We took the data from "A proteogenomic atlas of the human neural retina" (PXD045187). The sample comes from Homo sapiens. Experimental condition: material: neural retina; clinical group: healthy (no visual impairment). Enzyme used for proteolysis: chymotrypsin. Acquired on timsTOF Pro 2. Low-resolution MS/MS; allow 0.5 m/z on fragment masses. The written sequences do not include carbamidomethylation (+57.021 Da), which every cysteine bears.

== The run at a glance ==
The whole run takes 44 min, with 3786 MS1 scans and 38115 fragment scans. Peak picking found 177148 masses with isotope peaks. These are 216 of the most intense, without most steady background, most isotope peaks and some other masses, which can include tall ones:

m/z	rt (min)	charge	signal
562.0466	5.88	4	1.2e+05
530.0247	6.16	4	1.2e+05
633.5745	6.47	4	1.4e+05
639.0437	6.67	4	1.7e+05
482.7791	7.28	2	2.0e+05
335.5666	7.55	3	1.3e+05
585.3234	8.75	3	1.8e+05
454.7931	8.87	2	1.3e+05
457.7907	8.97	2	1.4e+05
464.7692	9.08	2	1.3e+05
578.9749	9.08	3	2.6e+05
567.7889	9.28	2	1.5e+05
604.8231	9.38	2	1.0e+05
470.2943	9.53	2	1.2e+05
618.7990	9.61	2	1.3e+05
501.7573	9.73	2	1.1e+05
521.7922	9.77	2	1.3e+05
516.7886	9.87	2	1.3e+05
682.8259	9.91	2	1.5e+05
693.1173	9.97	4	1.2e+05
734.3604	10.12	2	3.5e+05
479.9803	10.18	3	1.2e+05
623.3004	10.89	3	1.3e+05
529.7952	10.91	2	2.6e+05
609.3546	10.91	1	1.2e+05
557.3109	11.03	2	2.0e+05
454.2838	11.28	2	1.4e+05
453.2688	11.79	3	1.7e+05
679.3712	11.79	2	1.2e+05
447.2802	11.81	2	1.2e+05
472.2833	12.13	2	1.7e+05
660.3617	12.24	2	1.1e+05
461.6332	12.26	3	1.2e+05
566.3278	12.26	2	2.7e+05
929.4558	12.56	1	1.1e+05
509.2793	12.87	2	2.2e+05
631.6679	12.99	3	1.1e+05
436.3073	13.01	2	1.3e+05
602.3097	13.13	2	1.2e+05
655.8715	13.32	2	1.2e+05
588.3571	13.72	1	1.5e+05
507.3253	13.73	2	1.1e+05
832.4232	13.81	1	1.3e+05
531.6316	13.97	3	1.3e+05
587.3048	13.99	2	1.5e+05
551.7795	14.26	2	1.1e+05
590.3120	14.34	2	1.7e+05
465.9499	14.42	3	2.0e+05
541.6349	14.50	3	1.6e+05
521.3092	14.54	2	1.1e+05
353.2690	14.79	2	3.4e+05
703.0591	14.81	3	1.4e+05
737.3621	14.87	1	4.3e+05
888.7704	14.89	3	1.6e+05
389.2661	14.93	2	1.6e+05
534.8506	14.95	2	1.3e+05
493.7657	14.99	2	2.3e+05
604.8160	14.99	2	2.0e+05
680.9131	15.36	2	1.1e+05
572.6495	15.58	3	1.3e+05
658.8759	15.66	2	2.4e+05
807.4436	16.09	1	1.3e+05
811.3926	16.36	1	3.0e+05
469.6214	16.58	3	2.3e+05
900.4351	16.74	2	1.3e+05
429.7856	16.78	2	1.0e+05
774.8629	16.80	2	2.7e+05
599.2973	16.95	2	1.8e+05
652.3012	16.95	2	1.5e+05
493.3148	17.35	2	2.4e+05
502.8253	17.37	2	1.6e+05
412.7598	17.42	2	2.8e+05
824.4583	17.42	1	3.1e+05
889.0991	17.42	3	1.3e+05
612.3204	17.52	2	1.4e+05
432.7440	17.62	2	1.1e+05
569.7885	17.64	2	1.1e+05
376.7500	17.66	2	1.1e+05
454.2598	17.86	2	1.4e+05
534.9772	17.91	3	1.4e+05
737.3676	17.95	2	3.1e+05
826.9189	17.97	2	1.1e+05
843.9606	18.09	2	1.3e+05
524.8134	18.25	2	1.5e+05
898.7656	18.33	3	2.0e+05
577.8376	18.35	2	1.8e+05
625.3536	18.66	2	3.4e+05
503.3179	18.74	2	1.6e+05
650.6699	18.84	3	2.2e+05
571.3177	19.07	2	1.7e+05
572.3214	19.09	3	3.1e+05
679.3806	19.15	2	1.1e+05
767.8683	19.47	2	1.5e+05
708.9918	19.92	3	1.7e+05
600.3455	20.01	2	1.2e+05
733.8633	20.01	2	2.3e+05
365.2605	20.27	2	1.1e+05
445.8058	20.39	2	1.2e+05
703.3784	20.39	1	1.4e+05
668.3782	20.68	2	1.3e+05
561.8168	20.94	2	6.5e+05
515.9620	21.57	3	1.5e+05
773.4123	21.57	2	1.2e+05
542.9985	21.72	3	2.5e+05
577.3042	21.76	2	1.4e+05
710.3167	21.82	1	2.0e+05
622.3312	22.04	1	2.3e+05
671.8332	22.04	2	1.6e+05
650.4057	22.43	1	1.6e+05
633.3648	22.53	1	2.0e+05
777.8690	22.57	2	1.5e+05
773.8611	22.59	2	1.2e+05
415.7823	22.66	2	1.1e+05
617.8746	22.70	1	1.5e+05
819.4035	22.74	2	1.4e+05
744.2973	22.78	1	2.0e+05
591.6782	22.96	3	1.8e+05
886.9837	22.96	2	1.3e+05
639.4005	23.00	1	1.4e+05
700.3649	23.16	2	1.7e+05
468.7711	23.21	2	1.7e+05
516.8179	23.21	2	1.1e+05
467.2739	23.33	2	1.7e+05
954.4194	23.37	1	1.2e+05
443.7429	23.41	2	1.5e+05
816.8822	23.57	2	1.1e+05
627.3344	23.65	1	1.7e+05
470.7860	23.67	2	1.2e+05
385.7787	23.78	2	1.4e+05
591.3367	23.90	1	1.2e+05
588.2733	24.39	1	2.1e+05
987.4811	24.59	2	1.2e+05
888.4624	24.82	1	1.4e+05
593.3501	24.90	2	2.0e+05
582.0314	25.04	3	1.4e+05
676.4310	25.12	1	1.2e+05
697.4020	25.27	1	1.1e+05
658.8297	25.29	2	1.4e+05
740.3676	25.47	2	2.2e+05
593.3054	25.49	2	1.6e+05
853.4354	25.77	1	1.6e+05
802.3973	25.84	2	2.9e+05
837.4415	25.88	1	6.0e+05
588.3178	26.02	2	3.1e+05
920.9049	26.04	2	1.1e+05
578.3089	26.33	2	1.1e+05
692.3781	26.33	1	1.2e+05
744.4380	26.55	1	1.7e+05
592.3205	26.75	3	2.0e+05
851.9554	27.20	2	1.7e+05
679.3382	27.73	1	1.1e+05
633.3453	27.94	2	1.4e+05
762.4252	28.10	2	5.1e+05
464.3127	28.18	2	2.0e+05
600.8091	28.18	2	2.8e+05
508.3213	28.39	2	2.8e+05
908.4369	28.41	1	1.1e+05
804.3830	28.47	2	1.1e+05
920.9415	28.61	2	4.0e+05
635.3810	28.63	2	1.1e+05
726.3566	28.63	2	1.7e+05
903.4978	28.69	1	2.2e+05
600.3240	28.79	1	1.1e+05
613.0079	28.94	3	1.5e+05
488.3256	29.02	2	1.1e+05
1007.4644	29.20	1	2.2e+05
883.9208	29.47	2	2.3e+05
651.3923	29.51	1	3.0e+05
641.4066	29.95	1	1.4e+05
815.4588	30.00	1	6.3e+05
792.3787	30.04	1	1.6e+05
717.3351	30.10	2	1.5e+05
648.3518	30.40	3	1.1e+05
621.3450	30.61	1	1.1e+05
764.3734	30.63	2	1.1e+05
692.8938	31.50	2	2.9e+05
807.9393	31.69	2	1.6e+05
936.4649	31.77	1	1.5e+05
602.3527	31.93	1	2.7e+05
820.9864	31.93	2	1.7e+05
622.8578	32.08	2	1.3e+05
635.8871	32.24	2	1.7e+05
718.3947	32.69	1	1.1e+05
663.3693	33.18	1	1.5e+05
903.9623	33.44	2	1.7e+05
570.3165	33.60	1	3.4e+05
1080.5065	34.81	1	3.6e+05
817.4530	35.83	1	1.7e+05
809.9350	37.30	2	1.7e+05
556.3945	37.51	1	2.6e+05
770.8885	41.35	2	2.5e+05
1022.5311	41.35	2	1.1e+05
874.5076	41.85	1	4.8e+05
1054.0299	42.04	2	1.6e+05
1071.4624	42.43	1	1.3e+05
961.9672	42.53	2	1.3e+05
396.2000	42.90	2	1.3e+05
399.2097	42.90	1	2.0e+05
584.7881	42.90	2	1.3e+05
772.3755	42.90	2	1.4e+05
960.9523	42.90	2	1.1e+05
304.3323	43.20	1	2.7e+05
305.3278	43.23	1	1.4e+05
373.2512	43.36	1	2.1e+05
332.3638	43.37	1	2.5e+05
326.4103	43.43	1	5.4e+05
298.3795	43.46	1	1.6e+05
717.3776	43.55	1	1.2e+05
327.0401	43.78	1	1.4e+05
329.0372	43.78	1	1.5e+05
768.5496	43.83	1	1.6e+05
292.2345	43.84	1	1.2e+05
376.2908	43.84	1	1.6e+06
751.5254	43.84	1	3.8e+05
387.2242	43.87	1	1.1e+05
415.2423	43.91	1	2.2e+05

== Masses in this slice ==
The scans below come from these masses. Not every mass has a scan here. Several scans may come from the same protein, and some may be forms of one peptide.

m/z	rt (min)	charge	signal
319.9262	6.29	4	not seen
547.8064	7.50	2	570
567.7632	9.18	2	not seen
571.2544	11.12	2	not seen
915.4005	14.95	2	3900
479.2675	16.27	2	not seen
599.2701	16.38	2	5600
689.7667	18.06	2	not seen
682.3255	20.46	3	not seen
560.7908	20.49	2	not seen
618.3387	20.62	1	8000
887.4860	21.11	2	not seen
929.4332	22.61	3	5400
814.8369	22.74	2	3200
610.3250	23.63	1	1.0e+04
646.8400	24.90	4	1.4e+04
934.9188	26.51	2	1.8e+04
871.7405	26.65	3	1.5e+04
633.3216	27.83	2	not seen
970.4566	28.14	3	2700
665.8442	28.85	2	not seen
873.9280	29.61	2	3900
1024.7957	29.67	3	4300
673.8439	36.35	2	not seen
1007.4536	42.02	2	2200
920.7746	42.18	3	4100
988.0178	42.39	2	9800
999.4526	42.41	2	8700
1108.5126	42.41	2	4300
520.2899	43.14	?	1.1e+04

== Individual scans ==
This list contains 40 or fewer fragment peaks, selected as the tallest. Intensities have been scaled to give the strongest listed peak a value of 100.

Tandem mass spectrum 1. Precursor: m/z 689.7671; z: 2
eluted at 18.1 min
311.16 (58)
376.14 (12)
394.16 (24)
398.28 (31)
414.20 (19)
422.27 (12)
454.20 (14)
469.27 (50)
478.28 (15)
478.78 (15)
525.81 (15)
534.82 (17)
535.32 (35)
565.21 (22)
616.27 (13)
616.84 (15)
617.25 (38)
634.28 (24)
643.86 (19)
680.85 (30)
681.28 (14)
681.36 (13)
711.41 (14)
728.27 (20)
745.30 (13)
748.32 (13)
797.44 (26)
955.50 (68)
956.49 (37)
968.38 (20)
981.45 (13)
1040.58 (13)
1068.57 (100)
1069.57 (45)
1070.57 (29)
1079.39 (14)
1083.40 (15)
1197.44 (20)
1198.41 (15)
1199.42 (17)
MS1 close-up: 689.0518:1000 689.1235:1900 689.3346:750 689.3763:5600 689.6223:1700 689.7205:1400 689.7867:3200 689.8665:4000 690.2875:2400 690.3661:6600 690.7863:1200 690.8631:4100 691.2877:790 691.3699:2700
Top candidate: GNQGGGYGGGYDNY (prob. 0.99)
Source protein: Heterogeneous nuclear ribonucleoproteins A2/B1 (HNRNPA2B1, P22626)
Annotation: b7-NH3 617.25 | prec-H2O++ 680.85 | y3-NH3 394.16 | b7 634.28 | y7-NH3 728.27 | b13 1197.44 | b11 968.38 | b5 414.20 | b12 1083.40 | b13 13C 1198.41 | b6-NH3 454.20 | y11 1079.39 | y7 745.30 | b7-H2O 616.27 | b9 748.32

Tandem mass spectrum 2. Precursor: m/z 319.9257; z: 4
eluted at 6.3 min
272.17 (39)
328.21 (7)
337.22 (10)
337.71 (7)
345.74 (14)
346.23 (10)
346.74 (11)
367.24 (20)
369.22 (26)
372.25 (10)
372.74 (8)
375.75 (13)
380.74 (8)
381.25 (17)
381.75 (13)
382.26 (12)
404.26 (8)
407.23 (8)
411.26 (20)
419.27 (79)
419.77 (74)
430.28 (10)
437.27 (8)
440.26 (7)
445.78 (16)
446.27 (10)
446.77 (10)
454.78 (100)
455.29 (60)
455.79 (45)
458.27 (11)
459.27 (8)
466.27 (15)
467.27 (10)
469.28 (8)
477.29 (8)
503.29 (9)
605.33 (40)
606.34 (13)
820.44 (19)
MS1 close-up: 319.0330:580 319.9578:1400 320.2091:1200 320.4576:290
Top candidate: RDPASKRSRGF (prob. 0.99)
Source protein: Heterogeneous nuclear ribonucleoproteins A2/B1 (HNRNPA2B1, P22626)
Annotation: y8++ 454.78 | y7++ 419.27 | b2 272.17 | b3 369.22 | y4 466.27 | y6++ 375.75 | y9++ 503.29 | b6++ 328.21 | b4 440.26

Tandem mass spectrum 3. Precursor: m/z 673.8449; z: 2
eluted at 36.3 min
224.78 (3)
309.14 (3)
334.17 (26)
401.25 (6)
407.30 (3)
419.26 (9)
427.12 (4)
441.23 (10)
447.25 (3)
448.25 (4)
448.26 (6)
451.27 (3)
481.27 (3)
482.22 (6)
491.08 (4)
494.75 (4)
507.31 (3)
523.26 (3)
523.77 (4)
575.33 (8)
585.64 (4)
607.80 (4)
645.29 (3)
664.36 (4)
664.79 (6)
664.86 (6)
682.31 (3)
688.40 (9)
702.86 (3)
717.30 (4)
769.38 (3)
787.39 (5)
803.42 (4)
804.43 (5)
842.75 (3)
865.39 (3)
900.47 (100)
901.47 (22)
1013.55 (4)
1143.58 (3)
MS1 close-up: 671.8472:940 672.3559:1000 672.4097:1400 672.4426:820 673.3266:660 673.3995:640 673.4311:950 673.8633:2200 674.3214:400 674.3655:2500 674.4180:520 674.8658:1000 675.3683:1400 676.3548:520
Top candidate: GFEIPDIDAEKL (prob. 0.99)
Source protein: Acyl carrier protein, mitochondrial (NDUFAB1, O14561)
Annotation: y8 900.47 | b3 334.17 | y8 13C 901.47 | a4 419.26 | y6 688.40 | y5 575.33 | prec-H2O++ 664.86 | y9 1013.55 | y7 803.42 | b4 447.25 | y9++ 507.31

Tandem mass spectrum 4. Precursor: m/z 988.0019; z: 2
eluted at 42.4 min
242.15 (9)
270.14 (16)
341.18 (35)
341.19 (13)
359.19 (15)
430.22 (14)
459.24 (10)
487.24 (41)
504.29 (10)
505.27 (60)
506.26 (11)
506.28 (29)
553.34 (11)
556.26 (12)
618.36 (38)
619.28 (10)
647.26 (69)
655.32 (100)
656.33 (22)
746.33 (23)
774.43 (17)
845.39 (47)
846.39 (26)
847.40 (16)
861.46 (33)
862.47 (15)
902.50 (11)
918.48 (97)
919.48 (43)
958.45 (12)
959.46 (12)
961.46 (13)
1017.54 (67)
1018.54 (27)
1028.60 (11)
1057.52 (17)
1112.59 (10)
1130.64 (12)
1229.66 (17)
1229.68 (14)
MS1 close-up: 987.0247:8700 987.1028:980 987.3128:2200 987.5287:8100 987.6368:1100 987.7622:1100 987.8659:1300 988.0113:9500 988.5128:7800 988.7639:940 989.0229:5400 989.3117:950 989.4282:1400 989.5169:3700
Top candidate: [Acetyl]-ASSAAGCVVIVGSGVIGRSW (prob. 0.99)
Source protein: Lambda-crystallin homolog (CRYL1, Q9Y2S2)
Annotation: y9 918.48 | b7 647.26 | y10 1017.54 | y4 505.27 | b9 845.39 | y9 13C 919.48 | b6 487.24 | y5 618.36 | b4-H2O 341.18 | y8 861.46 | y10 13C 1018.54 | b9 13C 846.39 | b8 746.33 | b11 1057.52 | y12 1229.66 | y7 774.43 | b3-H2O 270.14 | y8 13C 862.47 | b4 359.19 | b5 430.22 | y11 1130.64 | b10 958.45 | y4 13C 506.26 | a6 459.24 | y11-H2O 1112.59

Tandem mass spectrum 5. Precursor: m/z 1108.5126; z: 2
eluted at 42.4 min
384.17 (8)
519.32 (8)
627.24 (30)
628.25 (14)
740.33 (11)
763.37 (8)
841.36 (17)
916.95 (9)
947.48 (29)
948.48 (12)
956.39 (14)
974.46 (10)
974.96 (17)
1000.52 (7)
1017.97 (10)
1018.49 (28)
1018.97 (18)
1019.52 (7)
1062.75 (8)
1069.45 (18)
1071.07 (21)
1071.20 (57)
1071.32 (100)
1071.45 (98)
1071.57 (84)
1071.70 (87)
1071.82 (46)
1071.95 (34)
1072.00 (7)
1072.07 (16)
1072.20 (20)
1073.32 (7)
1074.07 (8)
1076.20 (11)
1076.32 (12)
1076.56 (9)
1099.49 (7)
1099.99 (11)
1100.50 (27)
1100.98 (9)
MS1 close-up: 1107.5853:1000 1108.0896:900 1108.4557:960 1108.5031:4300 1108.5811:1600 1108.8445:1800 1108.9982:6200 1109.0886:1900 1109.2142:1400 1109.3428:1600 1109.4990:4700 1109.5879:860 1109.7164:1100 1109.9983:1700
Top candidate: AKTAFDEAIAELDTLNEDSY (prob. 0.99)
Source protein: 14-3-3 protein theta (YWHAQ, P27348)
Annotation: y5 627.24 | b9 947.48 | b10 1018.49 | y9 1069.45 | y7 841.36 | y5 13C 628.25 | y8 956.39 | b9 13C 948.48 | y6 740.33 | b18++ 974.46 | b19++ 1017.97 | b17++ 916.95 | b7 763.37 | y3 384.17 | b5 519.32 | prec-H2O++ 1099.49 | b10-H2O 1000.52

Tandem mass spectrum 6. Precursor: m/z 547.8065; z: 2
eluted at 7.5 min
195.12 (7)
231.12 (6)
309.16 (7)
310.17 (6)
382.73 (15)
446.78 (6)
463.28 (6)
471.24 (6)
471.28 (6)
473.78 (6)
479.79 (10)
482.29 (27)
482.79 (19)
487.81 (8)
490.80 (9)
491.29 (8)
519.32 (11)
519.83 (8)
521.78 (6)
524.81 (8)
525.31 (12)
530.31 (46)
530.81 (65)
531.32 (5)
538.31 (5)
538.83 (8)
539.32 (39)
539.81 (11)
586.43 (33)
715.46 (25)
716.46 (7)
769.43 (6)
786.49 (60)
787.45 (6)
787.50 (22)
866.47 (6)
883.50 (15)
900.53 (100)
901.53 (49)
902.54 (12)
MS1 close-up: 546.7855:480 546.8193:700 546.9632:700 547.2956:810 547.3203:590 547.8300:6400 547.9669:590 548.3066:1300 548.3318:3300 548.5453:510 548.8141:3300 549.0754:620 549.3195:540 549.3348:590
Top candidate: GHNAEVRKAL (prob. 0.99)
Source protein: Heterogeneous nuclear ribonucleoproteins A2/B1 (HNRNPA2B1, P22626)
Annotation: y8 900.53 | y7 786.49 | y8 13C 901.53 | y5 586.43 | b9++ 482.29 | y6 715.46 | b7++ 382.73 | y8-NH3 883.50 | y9++ 519.32 | prec-H2O++ 538.83 | b5-H2O 491.29 | b3 309.16 | y6 13C 716.46 | b2 195.12 | y7 13C 787.45 | y7-NH3 769.43 | b8++ 446.78

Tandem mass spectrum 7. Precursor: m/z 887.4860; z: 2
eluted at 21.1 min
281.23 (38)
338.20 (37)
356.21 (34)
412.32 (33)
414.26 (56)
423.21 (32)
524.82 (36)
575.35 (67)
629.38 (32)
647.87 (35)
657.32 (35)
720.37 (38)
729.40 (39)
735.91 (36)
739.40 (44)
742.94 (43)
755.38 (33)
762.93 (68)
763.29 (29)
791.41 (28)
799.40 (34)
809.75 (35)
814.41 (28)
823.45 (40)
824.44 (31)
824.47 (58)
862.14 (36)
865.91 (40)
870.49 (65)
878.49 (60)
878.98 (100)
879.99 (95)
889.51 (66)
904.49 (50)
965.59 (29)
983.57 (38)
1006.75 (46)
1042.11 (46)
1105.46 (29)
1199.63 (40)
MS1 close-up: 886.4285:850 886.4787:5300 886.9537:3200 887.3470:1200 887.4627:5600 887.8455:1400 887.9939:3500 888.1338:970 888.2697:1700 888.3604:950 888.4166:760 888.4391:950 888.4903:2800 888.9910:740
Top candidate: GKIDTIEIITDRQSGK (prob. 0.90)
Source protein: Heterogeneous nuclear ribonucleoproteins A2/B1 (HNRNPA2B1, P22626)
Annotation: y5 575.35 | b8 870.49 | prec-H2O++ 878.49 | b4 414.26 | y8 904.49 | b7-H2O 739.40 | b11 1199.63 | b3-H2O 281.23 | b9 983.57 | b9-H2O 965.59 | y7 791.41 | b15++ 814.41

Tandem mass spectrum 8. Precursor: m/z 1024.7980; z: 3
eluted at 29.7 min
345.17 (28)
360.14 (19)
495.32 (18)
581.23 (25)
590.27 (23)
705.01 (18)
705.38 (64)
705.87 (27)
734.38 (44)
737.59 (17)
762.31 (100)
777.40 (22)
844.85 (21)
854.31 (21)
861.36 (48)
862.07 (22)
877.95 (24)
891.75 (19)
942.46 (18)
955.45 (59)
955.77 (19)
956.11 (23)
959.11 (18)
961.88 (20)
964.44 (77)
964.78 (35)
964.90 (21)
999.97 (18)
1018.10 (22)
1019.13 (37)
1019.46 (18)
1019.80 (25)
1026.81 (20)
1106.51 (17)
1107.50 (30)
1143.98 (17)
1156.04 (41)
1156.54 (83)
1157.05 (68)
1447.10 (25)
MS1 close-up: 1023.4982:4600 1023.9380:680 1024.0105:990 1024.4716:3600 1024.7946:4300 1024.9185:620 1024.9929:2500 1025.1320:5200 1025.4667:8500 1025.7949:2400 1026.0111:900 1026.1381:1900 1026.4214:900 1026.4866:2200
Top candidate: RAIKQVYEEEYGSSLEDDVVGDTSGYY (prob. 0.90)
Source protein: Annexin A5 (ANXA5, P08758)
Annotation: y7 762.31 | b20++ 1156.54 | b26+++ 964.44 | y6 705.38 | y8 861.36 | prec-H2O+++ 1019.13 | y2 345.17 | y5 590.27 | b13++ 777.40 | b23+++ 862.07 | b17++ 999.97 | y9-H2O or b16++ 942.46 | b19++ 1106.51

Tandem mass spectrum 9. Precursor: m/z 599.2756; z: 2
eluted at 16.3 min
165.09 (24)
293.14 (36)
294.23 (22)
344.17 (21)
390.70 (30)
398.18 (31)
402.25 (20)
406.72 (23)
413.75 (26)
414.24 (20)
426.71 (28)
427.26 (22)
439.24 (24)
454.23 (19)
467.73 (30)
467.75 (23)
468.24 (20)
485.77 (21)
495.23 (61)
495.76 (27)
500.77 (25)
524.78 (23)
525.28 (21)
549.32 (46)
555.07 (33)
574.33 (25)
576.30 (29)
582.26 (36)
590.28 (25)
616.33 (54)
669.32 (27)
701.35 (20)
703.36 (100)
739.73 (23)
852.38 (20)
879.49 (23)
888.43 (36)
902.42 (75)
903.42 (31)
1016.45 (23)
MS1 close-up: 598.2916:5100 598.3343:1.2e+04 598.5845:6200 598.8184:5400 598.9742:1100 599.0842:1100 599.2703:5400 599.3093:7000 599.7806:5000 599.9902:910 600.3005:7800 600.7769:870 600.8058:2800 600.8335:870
Top candidate: IKDCVSPSEY (prob. 0.90)
Source protein: Vacuolar protein sorting-associated protein 28 homolog (VPS28, Q9UK41)
Annotation: b6 703.36 | y4 495.23 | b5 616.33 | y5 582.26 | y2-H2O 293.14 | y3 398.18 | prec-H2O++ 590.28 | y1-NH3 165.09 | b9 1016.45

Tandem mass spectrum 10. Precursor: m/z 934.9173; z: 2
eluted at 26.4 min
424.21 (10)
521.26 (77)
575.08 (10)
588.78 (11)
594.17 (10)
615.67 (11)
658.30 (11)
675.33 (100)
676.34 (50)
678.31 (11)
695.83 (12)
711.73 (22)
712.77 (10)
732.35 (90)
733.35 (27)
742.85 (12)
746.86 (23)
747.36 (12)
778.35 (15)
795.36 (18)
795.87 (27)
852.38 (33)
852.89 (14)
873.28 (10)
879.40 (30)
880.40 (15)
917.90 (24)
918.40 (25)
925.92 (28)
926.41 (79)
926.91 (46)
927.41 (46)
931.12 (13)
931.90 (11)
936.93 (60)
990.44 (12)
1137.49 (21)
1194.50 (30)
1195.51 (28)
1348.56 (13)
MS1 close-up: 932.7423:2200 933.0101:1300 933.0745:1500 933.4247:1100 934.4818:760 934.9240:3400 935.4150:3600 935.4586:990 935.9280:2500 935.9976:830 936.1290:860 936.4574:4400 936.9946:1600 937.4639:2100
Top candidate: GFGDSR[Dimethyl]GGGGNFGPGPGSNF (prob. 0.35)
Source protein: Heterogeneous nuclear ribonucleoproteins A2/B1 (HNRNPA2B1, P22626), if the peptide is right
Annotation: y7 675.33 | y8 732.35 | prec-H2O++ 926.41 | y5 521.26 | y7 13C 676.34 | b19++ 852.38 | b13 1194.50 | y9 879.40 | b13 13C 1195.51 | y8 13C 733.35 | y16++ 746.86 | b12 1137.49 | b18++ or y17-H2O++ 795.36 | y9 13C 880.40 | b15 1348.56 | b11 990.44 | y7-NH3 658.30 | y4 424.21

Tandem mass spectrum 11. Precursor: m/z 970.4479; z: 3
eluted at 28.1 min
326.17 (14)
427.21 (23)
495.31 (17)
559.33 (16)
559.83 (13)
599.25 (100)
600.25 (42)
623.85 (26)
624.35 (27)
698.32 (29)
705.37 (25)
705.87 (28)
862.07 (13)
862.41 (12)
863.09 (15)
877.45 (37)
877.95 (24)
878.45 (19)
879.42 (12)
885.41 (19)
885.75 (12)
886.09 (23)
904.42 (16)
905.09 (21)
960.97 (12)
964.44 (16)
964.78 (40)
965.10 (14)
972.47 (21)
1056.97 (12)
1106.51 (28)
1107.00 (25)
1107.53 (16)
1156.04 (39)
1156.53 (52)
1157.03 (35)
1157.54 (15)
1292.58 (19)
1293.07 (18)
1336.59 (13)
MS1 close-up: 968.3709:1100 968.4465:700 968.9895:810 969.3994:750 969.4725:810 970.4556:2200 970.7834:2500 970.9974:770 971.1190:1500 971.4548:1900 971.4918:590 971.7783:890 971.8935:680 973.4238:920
Compared with scan 8, this peptide measures about 163.05 Da lighter. Recurring here: that scan's b19++, b20++ and b23+++. Shifted by that mass: that scan's y5 to 427.21 (y4 here), y7 to 599.25 (y6 here), y8 to 698.32 (y7 here).
Top candidate: RAIKQVYEEEYGSSLEDDVVGDTSGY (prob. 0.90)
Source protein: Annexin A5 (ANXA5, P08758)
Annotation: y6 599.25 | y11 1156.53 | y6 13C 600.25 | prec-H2O+++ 964.78 | b20++ 1156.04 | b15++ 877.45 | y7 698.32 | b19++ 1106.51 | b10++ 623.85 | b11++ or b18+++ 705.37 | y4 427.21 | b23++ 1292.58 | b9++ 559.33 | y3 326.17 | b24++ 1336.59 | b23+++ 862.41 | b18++ 1056.97

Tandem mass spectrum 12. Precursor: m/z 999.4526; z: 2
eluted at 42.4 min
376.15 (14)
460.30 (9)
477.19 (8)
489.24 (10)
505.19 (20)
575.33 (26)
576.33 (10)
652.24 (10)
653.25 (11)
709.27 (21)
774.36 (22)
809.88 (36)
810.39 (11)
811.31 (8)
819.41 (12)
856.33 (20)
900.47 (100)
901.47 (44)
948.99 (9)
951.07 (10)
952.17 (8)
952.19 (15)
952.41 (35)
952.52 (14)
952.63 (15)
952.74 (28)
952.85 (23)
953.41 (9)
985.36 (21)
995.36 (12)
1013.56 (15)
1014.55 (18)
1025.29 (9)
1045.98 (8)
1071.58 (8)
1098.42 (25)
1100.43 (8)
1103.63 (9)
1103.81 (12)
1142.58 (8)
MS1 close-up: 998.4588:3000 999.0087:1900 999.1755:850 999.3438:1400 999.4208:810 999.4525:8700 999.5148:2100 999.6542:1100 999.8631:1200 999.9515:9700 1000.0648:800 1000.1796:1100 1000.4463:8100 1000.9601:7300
Against scan 3, this peptide measures about 651.22 Da heavier. Shared peaks include scan 3's y5, y8 and y9. Shifted by that mass: that scan's b3 to 985.36 (b8 here), b4 to 1098.42 (b9 here).
Top candidate: MEDEFGFEIPDIDAEKL (prob. 0.99)
Source protein: Acyl carrier protein, mitochondrial (NDUFAB1, O14561)
Annotation: y8 900.47 | y8 13C 901.47 | y5 575.33 | b9 1098.42 | b6 709.27 | b8 985.36 | b7 856.33 | b4 505.19 | y9 1013.56 | b3 376.15 | y5 13C 576.33 | b5 652.24 | y4 460.30 | y10 1142.58 | a4 477.19

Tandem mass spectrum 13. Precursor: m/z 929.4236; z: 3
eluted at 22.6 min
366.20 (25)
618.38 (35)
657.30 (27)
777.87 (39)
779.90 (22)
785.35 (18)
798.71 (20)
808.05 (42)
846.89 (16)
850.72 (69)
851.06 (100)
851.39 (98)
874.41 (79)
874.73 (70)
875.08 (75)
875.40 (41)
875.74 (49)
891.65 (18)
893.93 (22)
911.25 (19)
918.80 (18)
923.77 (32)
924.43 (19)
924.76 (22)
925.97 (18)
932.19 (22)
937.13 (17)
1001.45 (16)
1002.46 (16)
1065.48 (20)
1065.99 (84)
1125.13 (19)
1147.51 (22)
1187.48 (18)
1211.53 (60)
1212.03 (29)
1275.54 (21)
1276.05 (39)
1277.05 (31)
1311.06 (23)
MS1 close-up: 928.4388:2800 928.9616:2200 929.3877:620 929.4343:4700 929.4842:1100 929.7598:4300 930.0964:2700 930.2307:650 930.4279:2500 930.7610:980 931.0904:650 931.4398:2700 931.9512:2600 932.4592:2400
Top candidate: LAEVACGDDRKQTIDNSQGAYQEAF (prob. 0.90)
Source protein: 14-3-3 protein theta (YWHAQ, P27348)
Annotation: b20++ 1065.99 | b24+++ 874.41 | y15++ or b23+++ 850.72 | b22++ 1211.53 | b22+++ 808.05 | b23++ 1276.05 | prec-H2O+++ 923.77 | y5 657.30 | y3 366.20 | b24++ 1311.06 | b16++ 893.93 | b21++ 1147.51 | y21++ 1187.48 | y7 785.35 | b18++ 1001.45

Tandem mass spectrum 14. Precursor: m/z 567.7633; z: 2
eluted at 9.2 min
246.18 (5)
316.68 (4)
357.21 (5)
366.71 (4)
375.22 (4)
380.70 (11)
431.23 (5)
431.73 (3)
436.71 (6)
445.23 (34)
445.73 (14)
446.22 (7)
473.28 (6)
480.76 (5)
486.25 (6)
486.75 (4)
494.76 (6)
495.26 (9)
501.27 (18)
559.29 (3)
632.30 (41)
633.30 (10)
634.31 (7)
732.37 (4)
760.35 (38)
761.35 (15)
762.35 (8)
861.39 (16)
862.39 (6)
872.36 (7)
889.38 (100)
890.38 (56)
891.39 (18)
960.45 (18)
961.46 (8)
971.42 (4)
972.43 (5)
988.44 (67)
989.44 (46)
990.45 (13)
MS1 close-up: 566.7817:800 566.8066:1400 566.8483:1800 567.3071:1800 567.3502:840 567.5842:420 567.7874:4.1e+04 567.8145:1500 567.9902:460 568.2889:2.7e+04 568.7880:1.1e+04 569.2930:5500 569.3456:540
Top candidate: SRQEMQEVQ (prob. 0.99)
Source protein: Heterogeneous nuclear ribonucleoproteins A2/B1 (HNRNPA2B1, P22626)
Annotation: b7 889.38 | b8 988.44 | b7 13C 890.38 | b8 13C 989.44 | b5 632.30 | b6 760.35 | b7++ 445.23 | a8 960.45 | y7 891.39 | b4 501.27 | a7 861.39 | b6 13C 761.35 | b6++ 380.70 | b5 13C 633.30 | b7-NH3 872.36 | a4 473.28 | y4-NH3 486.25 | b8++ 494.76 | y3-H2O 357.21 | y2 246.18 | y3 375.22 | a6 732.37 | b8-NH3 971.42 | b5++ 316.68

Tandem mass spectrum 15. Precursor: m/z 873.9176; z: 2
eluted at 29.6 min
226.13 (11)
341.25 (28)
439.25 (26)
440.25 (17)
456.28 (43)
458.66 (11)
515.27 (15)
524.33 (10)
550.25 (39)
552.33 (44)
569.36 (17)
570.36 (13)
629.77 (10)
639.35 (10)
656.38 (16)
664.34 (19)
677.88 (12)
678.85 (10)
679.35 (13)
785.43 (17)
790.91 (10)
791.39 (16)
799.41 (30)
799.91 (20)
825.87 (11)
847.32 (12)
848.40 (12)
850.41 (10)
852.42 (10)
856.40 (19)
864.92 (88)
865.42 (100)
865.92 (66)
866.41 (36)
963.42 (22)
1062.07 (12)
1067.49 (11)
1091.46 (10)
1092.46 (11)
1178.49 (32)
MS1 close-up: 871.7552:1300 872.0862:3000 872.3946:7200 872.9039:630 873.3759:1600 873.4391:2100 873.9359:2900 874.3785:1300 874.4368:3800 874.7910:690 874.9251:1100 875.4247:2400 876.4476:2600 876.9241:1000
Top candidate: QLVDISQDNALRDEM (prob. 0.99)
Source protein: SH3 domain-binding glutamic acid-rich-like protein 3 (SH3BGRL3, Q9H299)
Annotation: prec-H2O++ 864.92 | b5-NH3 552.33 | b4 456.28 | y4 550.25 | y10 1178.49 | b14++ 799.41 | b3 341.25 | b4-NH3 439.25 | y8 963.42 | b5 569.36 | b6 656.38 | y7 848.40 | b10-NH3 1067.49 | y9 1091.46 | b6-NH3 639.35

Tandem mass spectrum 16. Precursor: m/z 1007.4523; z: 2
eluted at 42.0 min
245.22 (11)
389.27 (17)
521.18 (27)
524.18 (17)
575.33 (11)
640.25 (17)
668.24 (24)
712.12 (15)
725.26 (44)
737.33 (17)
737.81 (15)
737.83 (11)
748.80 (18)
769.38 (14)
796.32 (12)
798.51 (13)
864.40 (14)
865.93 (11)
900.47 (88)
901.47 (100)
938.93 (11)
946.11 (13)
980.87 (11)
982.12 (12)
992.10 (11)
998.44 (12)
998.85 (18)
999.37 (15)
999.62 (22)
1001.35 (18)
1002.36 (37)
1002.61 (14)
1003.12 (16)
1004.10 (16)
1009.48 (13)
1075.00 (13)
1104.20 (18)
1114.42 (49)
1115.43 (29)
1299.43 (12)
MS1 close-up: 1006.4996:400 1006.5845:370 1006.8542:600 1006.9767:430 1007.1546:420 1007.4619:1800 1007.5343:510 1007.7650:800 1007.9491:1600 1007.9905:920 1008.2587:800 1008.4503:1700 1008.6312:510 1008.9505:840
Against scan 12, this peptide measures about 16.00 Da heavier. Shared peaks include scan 12's y5 and y8. Shifted by that mass: scan 12's b4 to 521.18, b5 to 668.24, b6 to 725.26, b8 to 1001.35, b9 to 1114.42.
Top candidate: M[Oxidation]EDEFGFEIPDIDAEKL (prob. 0.90)
Source protein: Acyl carrier protein, mitochondrial (NDUFAB1, O14561)
Annotation: y8 900.47 | b9 1114.42 | b6 725.26 | b9 13C 1115.43 | b4 521.18 | b5 668.24 | b8 1001.35 | y3 389.27 | a5 640.25 | prec-H2O++ 998.44 | y5 575.33

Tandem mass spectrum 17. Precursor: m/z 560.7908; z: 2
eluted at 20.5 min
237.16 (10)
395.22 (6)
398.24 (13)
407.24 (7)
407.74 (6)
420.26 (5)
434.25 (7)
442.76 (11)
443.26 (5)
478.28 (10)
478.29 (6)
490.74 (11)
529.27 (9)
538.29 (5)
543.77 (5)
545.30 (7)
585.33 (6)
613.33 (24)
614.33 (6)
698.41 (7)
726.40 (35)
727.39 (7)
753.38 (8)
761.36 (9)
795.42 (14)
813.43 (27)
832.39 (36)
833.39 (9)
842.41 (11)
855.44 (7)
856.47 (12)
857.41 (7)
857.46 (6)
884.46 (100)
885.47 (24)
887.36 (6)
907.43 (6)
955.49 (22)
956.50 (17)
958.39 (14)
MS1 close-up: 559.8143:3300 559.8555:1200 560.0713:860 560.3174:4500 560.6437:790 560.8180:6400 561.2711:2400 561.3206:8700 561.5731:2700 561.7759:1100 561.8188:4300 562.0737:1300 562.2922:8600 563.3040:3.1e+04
Top candidate: AQRQEISAAF (prob. 0.99)
Source protein: Annexin A5 (ANXA5, P08758)
Annotation: b8 884.46 | b6 726.40 | b7 813.43 | b8 13C 885.47 | b5 613.33 | b9 955.49 | b9 13C 956.50 | b7-H2O 795.42 | a8 856.47 | b8++ 442.76 | y2 237.16 | b9++ 478.28 | b7++ 407.24 | b6 13C 727.39 | a6 698.41 | y4 395.22 | a5 585.33 | b5 13C 614.33

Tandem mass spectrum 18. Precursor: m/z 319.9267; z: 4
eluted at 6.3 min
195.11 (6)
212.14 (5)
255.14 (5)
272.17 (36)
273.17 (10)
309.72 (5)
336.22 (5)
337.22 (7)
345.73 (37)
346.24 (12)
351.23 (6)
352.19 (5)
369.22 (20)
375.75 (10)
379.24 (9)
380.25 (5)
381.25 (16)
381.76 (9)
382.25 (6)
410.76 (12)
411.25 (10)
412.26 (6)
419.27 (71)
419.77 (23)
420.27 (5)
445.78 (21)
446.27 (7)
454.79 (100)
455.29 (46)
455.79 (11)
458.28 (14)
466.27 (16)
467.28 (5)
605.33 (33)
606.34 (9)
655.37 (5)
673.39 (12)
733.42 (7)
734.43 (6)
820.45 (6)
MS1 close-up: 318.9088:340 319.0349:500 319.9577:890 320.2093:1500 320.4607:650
Same precursor as scan 2 and at about the same time. Shared peaks include scan 2's b2, b3, y4, y6++, y7++ and y8++.
Top candidate: RDPASKRSRGF (prob. 0.99)
Source protein: Heterogeneous nuclear ribonucleoproteins A2/B1 (HNRNPA2B1, P22626)
Annotation: y8++ 454.79 | y7++ 419.27 | b2 272.17 | y8-H2O++ 445.78 | b3 369.22 | y4 466.27 | y6++ 375.75 | y3 379.24 | y6-NH3 733.42 | y7-NH3 820.45 | b3-H2O 351.23 | y4 13C 467.28 | b6 655.37

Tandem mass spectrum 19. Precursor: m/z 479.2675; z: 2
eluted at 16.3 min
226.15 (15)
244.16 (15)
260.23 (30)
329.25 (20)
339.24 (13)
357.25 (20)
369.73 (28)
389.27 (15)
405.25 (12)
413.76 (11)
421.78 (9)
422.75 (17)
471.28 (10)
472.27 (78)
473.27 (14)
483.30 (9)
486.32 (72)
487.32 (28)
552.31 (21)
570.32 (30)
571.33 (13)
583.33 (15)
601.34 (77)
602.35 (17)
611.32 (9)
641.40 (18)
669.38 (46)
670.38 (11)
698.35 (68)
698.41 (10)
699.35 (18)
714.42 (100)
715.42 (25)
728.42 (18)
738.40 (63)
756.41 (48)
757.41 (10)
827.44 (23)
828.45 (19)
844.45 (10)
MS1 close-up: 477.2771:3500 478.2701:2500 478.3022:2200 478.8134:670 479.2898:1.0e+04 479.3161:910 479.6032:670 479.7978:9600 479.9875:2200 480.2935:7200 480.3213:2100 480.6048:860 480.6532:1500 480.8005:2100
Top candidate: DKIDPEKL (prob. 0.99)
Source protein: Acyl carrier protein, mitochondrial (NDUFAB1, O14561)
Annotation: y6 714.42 | b4 472.27 | y5 601.34 | y4 486.32 | b6 698.35 | y2 260.23 | y4 13C 487.32 | y6 13C 715.42 | b5-NH3 552.31 | a3 329.25 | b3 357.25 | y5 13C 602.35 | y3 389.27 | y5-H2O 583.33 | b2 244.16 | b2-H2O 226.15 | b4 13C 473.27 | b3-H2O 339.24 | y7++ 421.78

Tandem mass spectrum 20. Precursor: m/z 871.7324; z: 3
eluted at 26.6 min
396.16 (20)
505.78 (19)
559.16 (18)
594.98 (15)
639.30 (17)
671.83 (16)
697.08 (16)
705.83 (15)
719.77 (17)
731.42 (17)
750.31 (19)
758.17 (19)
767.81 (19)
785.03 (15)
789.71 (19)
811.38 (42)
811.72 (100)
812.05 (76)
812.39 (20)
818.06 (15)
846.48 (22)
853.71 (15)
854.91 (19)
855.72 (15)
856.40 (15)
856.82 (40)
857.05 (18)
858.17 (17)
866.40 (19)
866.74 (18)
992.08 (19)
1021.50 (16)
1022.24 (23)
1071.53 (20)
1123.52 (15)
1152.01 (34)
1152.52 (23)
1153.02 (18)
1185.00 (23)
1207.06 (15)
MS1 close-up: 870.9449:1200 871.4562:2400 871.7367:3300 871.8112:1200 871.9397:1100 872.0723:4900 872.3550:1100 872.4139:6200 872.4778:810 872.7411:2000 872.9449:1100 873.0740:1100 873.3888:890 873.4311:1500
Top candidate: FVGGIKEDTEEHHLRDYFEEY (prob. 0.90)
Source protein: Heterogeneous nuclear ribonucleoproteins A2/B1 (HNRNPA2B1, P22626)
Annotation: b20+++ 811.72 | b19++ 1152.01 | b8 846.48 | y5 750.31 | b7 731.42 | b12++ 671.83 | y7 1021.50

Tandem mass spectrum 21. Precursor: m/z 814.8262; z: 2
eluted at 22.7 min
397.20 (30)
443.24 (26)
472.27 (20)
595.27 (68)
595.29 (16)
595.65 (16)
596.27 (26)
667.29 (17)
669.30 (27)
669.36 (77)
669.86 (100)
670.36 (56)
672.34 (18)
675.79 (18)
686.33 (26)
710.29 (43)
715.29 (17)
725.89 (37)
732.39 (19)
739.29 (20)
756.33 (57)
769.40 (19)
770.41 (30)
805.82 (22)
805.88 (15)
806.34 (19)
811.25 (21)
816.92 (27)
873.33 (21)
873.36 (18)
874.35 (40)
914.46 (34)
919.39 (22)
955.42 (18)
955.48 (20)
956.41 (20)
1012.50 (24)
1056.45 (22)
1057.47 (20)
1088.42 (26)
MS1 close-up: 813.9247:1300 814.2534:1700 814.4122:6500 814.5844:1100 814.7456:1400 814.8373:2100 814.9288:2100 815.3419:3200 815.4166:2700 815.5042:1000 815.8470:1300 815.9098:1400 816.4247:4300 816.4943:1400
Top candidate: GYGPGYDYSQGSTNY (prob. 0.90)
Source protein: Heterogeneous nuclear ribonucleoprotein A/B (HNRNPAB, Q99729)
Annotation: y6 669.36 | b6 595.27 | y7 756.33 | b7 710.29 | y3 397.20 | b10 1088.42 | y8 919.39 | prec-H2O++ 805.82 | b8 873.33 | y7-NH3 739.29

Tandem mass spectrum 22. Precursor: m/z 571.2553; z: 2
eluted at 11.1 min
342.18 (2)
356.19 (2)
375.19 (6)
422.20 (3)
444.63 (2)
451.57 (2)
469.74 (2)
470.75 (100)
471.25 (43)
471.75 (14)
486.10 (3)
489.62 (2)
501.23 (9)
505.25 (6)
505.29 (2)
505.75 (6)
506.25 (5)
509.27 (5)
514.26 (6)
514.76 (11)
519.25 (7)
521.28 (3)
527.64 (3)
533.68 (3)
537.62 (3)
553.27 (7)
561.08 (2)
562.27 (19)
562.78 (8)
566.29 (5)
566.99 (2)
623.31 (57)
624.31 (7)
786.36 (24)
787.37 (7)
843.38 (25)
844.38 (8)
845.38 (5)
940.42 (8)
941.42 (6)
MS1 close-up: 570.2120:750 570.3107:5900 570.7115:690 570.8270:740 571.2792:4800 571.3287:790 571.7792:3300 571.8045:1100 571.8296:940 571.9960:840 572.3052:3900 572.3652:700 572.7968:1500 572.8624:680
Top candidate: GGSPGYGGGRGGY (prob. 0.99)
Source protein: Heterogeneous nuclear ribonucleoproteins A2/B1 (HNRNPA2B1, P22626)
Annotation: y10++ 470.75 | y7 623.31 | y9 843.38 | y8 786.36 | prec-H2O++ 562.27 | b6-H2O 501.23 | y10 940.42 | y9 13C 844.38 | y8 13C 787.37 | b6 519.25 | y7 13C 624.31 | y11++ 514.26 | y10 13C 941.42 | y6 566.29 | y5 509.27 | y9++ 422.20 | b5 356.19

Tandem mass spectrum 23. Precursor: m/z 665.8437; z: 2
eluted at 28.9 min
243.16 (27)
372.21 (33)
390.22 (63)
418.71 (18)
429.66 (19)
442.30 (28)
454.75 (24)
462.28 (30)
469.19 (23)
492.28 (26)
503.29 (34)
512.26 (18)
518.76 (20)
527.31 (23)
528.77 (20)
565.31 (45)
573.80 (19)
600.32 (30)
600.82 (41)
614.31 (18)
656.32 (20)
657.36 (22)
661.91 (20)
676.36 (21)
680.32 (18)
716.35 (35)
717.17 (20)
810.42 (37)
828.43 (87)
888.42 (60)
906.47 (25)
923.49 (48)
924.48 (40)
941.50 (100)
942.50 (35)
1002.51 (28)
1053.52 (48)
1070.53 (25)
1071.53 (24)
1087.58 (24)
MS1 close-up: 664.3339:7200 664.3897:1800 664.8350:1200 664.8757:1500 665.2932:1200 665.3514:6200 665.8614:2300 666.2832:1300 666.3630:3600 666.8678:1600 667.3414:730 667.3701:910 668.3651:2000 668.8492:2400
Top candidate: ENQNKTLIEEL (prob. 0.99)
Source protein: Cyclic AMP-responsive element-binding protein 1 (CREB1, P16220) (or a close relative)
Annotation: b8 941.50 | b7 828.43 | y3 390.22 | b8-H2O 923.49 | b9-NH3 1053.52 | b7-H2O 810.42 | b8 13C 942.50 | y4 503.29 | b3 372.21 | b10++ 600.32 | y2-H2O 243.16 | b9 1070.53 | y9 1087.58 | b4-NH3 469.19 | b5 614.31

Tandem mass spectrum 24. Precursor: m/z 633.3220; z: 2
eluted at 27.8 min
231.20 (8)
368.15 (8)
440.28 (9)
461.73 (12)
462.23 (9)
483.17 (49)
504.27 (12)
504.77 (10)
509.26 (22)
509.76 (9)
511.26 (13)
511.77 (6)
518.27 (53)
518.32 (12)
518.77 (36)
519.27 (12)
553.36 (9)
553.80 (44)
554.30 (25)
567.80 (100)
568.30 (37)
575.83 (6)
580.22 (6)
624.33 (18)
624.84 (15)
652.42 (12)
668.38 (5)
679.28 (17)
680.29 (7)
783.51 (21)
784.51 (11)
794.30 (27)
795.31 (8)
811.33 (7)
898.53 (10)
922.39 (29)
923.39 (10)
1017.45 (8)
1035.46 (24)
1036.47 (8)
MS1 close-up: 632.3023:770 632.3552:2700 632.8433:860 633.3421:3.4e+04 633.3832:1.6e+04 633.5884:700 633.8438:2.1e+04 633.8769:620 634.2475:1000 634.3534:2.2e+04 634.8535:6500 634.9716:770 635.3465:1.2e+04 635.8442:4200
Top candidate: DDHDPVDKIVL (prob. 0.99)
Source protein: Heterogeneous nuclear ribonucleoproteins A2/B1 (HNRNPA2B1, P22626)
Annotation: b10++ 567.80 | y9++ or b9++ 518.27 | b4 483.17 | b8 922.39 | b7 794.30 | b9 1035.46 | y9-H2O++ or b9-H2O++ 509.26 | y7 783.51 | prec-H2O++ 624.33 | b6 679.28 | b8++ 461.73 | y7 13C 784.51 | b8 13C 923.39 | y8 898.53 | y2 231.20 | b3 368.15 | b9 13C 1036.47 | b9-H2O 1017.45 | b7 13C 795.31 | b6 13C 680.29 | b5 580.22 | y10++ 575.83 | y6-H2O 668.38

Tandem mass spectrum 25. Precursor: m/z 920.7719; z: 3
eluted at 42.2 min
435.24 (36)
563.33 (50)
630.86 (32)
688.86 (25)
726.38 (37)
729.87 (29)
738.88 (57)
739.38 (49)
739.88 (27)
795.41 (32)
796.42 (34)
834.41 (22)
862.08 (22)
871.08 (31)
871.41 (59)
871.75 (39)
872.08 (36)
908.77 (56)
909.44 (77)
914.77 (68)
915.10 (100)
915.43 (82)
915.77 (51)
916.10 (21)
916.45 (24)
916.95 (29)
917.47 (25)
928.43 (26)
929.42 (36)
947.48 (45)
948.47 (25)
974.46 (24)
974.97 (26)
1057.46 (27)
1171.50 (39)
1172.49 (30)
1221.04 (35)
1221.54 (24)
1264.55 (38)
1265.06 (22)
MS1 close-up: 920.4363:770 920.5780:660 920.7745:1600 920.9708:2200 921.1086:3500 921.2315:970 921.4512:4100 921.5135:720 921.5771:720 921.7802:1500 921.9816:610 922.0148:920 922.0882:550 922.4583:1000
Against scan 5, this peptide measures about 544.28 Da heavier. Shared peaks include scan 5's b9 and b18++. Shifted by that mass: that scan's y3 to 928.43 (y8 here), y5 to 1171.50 (y10 here).
Top candidate: AKTAFDEAIAELDTLNEDSYKDSTL (prob. 0.99)
Source protein: 14-3-3 protein theta (YWHAQ, P27348)
Annotation: prec-H2O+++ 915.10 | b14++ 738.88 | y5 563.33 | b9 947.48 | y15++ 871.75 | y10 1171.50 | b23++ 1264.55 | y6 726.38 | y4 435.24 | b22++ 1221.04 | b15++ 795.41 | b12++ 630.86 | y10 13C 1172.49 | b14-H2O++ 729.87 | y9 1057.46 | y8 928.43 | b9 13C 948.47 | b18++ 974.46 | b8 834.41

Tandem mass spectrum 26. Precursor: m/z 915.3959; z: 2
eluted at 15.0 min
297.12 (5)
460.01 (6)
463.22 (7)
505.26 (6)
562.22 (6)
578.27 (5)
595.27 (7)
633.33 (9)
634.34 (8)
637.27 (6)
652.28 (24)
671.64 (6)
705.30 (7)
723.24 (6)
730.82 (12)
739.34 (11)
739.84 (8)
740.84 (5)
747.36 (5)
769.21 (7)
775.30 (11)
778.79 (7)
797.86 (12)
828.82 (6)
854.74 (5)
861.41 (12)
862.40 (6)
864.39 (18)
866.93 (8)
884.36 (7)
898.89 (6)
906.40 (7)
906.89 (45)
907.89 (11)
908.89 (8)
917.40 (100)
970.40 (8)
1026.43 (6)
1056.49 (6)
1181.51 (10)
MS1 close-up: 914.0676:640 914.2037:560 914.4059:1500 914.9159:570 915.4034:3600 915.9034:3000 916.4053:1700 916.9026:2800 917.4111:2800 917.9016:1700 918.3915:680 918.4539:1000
Top candidate: GGGR[Dimethyl]GGYGGGGPGYGNQGGGY (prob. 0.35)
Source protein: Heterogeneous nuclear ribonucleoproteins A2/B1 (HNRNPA2B1, P22626), if the peptide is right
Annotation: prec-H2O++ 906.89 | y7 652.28 | b11 861.41 | b17++ 739.34 | b7 633.33 | y5-H2O 463.22 | y6 595.27 | y11 1026.43 | b11 13C 862.40 | b9 747.36 | y6-NH3 578.27

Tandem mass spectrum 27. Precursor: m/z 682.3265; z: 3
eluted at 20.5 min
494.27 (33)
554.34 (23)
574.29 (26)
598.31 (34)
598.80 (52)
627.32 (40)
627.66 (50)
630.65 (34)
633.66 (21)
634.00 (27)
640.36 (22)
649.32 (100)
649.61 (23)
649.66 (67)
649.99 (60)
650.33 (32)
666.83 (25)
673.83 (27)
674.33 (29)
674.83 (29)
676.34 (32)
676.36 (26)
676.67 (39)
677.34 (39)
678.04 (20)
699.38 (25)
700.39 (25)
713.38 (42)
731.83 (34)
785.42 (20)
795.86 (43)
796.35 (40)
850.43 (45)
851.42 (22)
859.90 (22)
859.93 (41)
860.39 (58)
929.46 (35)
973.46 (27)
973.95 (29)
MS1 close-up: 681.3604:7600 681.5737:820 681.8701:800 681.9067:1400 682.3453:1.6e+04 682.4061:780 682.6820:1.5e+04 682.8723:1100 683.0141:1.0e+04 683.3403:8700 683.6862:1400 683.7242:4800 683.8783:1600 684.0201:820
Top candidate: VGGIKEDTEEHHLRDYF (prob. 0.99)
Source protein: Heterogeneous nuclear ribonucleoproteins A2/B1 (HNRNPA2B1, P22626) (or a close relative)
Annotation: y16+++ 649.66 | y6 850.43 | y12++ 795.86 | y5 713.38 | y13++ 859.93 | prec-H2O+++ 676.67 | b9 929.46 | b11++ 598.31 | y16++ 973.95 | y10++ 673.83 | b12++ 666.83 | b7 699.38 | y6 13C 851.42

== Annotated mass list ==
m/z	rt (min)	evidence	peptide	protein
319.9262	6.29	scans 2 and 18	RDPASKRSRGF	HNRNPA2B1
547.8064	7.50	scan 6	GHNAEVRKAL	HNRNPA2B1
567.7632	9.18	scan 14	SRQEMQEVQ	HNRNPA2B1
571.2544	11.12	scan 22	GGSPGYGGGRGGY	HNRNPA2B1
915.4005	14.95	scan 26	GGGR[Dimethyl]GGYGGGGPGYGNQGGGY (only a guess)	HNRNPA2B1, if the peptide is right
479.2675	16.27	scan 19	DKIDPEKL	NDUFAB1
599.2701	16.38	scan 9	IKDCVSPSEY	VPS28
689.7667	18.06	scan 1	GNQGGGYGGGYDNY	HNRNPA2B1
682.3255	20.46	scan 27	VGGIKEDTEEHHLRDYF	HNRNPA2B1 (or a close relative)
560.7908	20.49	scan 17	AQRQEISAAF	ANXA5
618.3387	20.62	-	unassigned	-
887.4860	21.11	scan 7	GKIDTIEIITDRQSGK	HNRNPA2B1
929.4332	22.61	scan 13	LAEVACGDDRKQTIDNSQGAYQEAF	YWHAQ
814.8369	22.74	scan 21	GYGPGYDYSQGSTNY	HNRNPAB
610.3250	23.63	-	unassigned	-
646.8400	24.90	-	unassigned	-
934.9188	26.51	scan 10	GFGDSR[Dimethyl]GGGGNFGPGPGSNF (only a guess)	HNRNPA2B1, if the peptide is right
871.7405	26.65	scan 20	FVGGIKEDTEEHHLRDYFEEY	HNRNPA2B1
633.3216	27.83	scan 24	DDHDPVDKIVL	HNRNPA2B1
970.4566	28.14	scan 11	RAIKQVYEEEYGSSLEDDVVGDTSGY	ANXA5
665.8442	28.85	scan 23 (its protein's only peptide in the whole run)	ENQNKTLIEEL	CREB1 (or a close relative) (rests on one peptide)
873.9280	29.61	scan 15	QLVDISQDNALRDEM	SH3BGRL3
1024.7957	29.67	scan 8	RAIKQVYEEEYGSSLEDDVVGDTSGYY	ANXA5
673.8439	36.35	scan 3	GFEIPDIDAEKL	NDUFAB1
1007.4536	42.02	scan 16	M[Oxidation]EDEFGFEIPDIDAEKL	NDUFAB1
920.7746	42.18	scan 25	AKTAFDEAIAELDTLNEDSYKDSTL	YWHAQ
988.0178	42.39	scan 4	[Acetyl]-ASSAAGCVVIVGSGVIGRSW	CRYL1
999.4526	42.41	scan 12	MEDEFGFEIPDIDAEKL	NDUFAB1
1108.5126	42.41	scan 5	AKTAFDEAIAELDTLNEDSY	YWHAQ
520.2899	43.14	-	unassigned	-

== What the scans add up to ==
- Scans 1, 2, 6, 7, 14, 18, 20, 22, 24 and 27: 9 peptides of Heterogeneous nuclear ribonucleoproteins A2/B1 (HNRNPA2B1, P22626). These scans cover residues 54-64, 115-151, 161-171, 179-197, 257-269 and 277-290 of its 353 residues. 1 of the peptides could also come from a close relative. Scans 10 and 26 may belong here too.
- Scans 3, 12, 16 and 19: 3 peptides of Acyl carrier protein, mitochondrial (NDUFAB1, O14561). These scans cover residues 91-98 and 122-138 of its 156 residues.
- Scans 5, 13 and 25: 3 peptides of 14-3-3 protein theta (YWHAQ, P27348). These scans cover residues 129-153 and 192-216 of its 245 residues.
- Scans 8, 11 and 17: 3 peptides of Annexin A5 (ANXA5, P08758). These scans cover residues 48-57 and 123-149 of its 320 residues.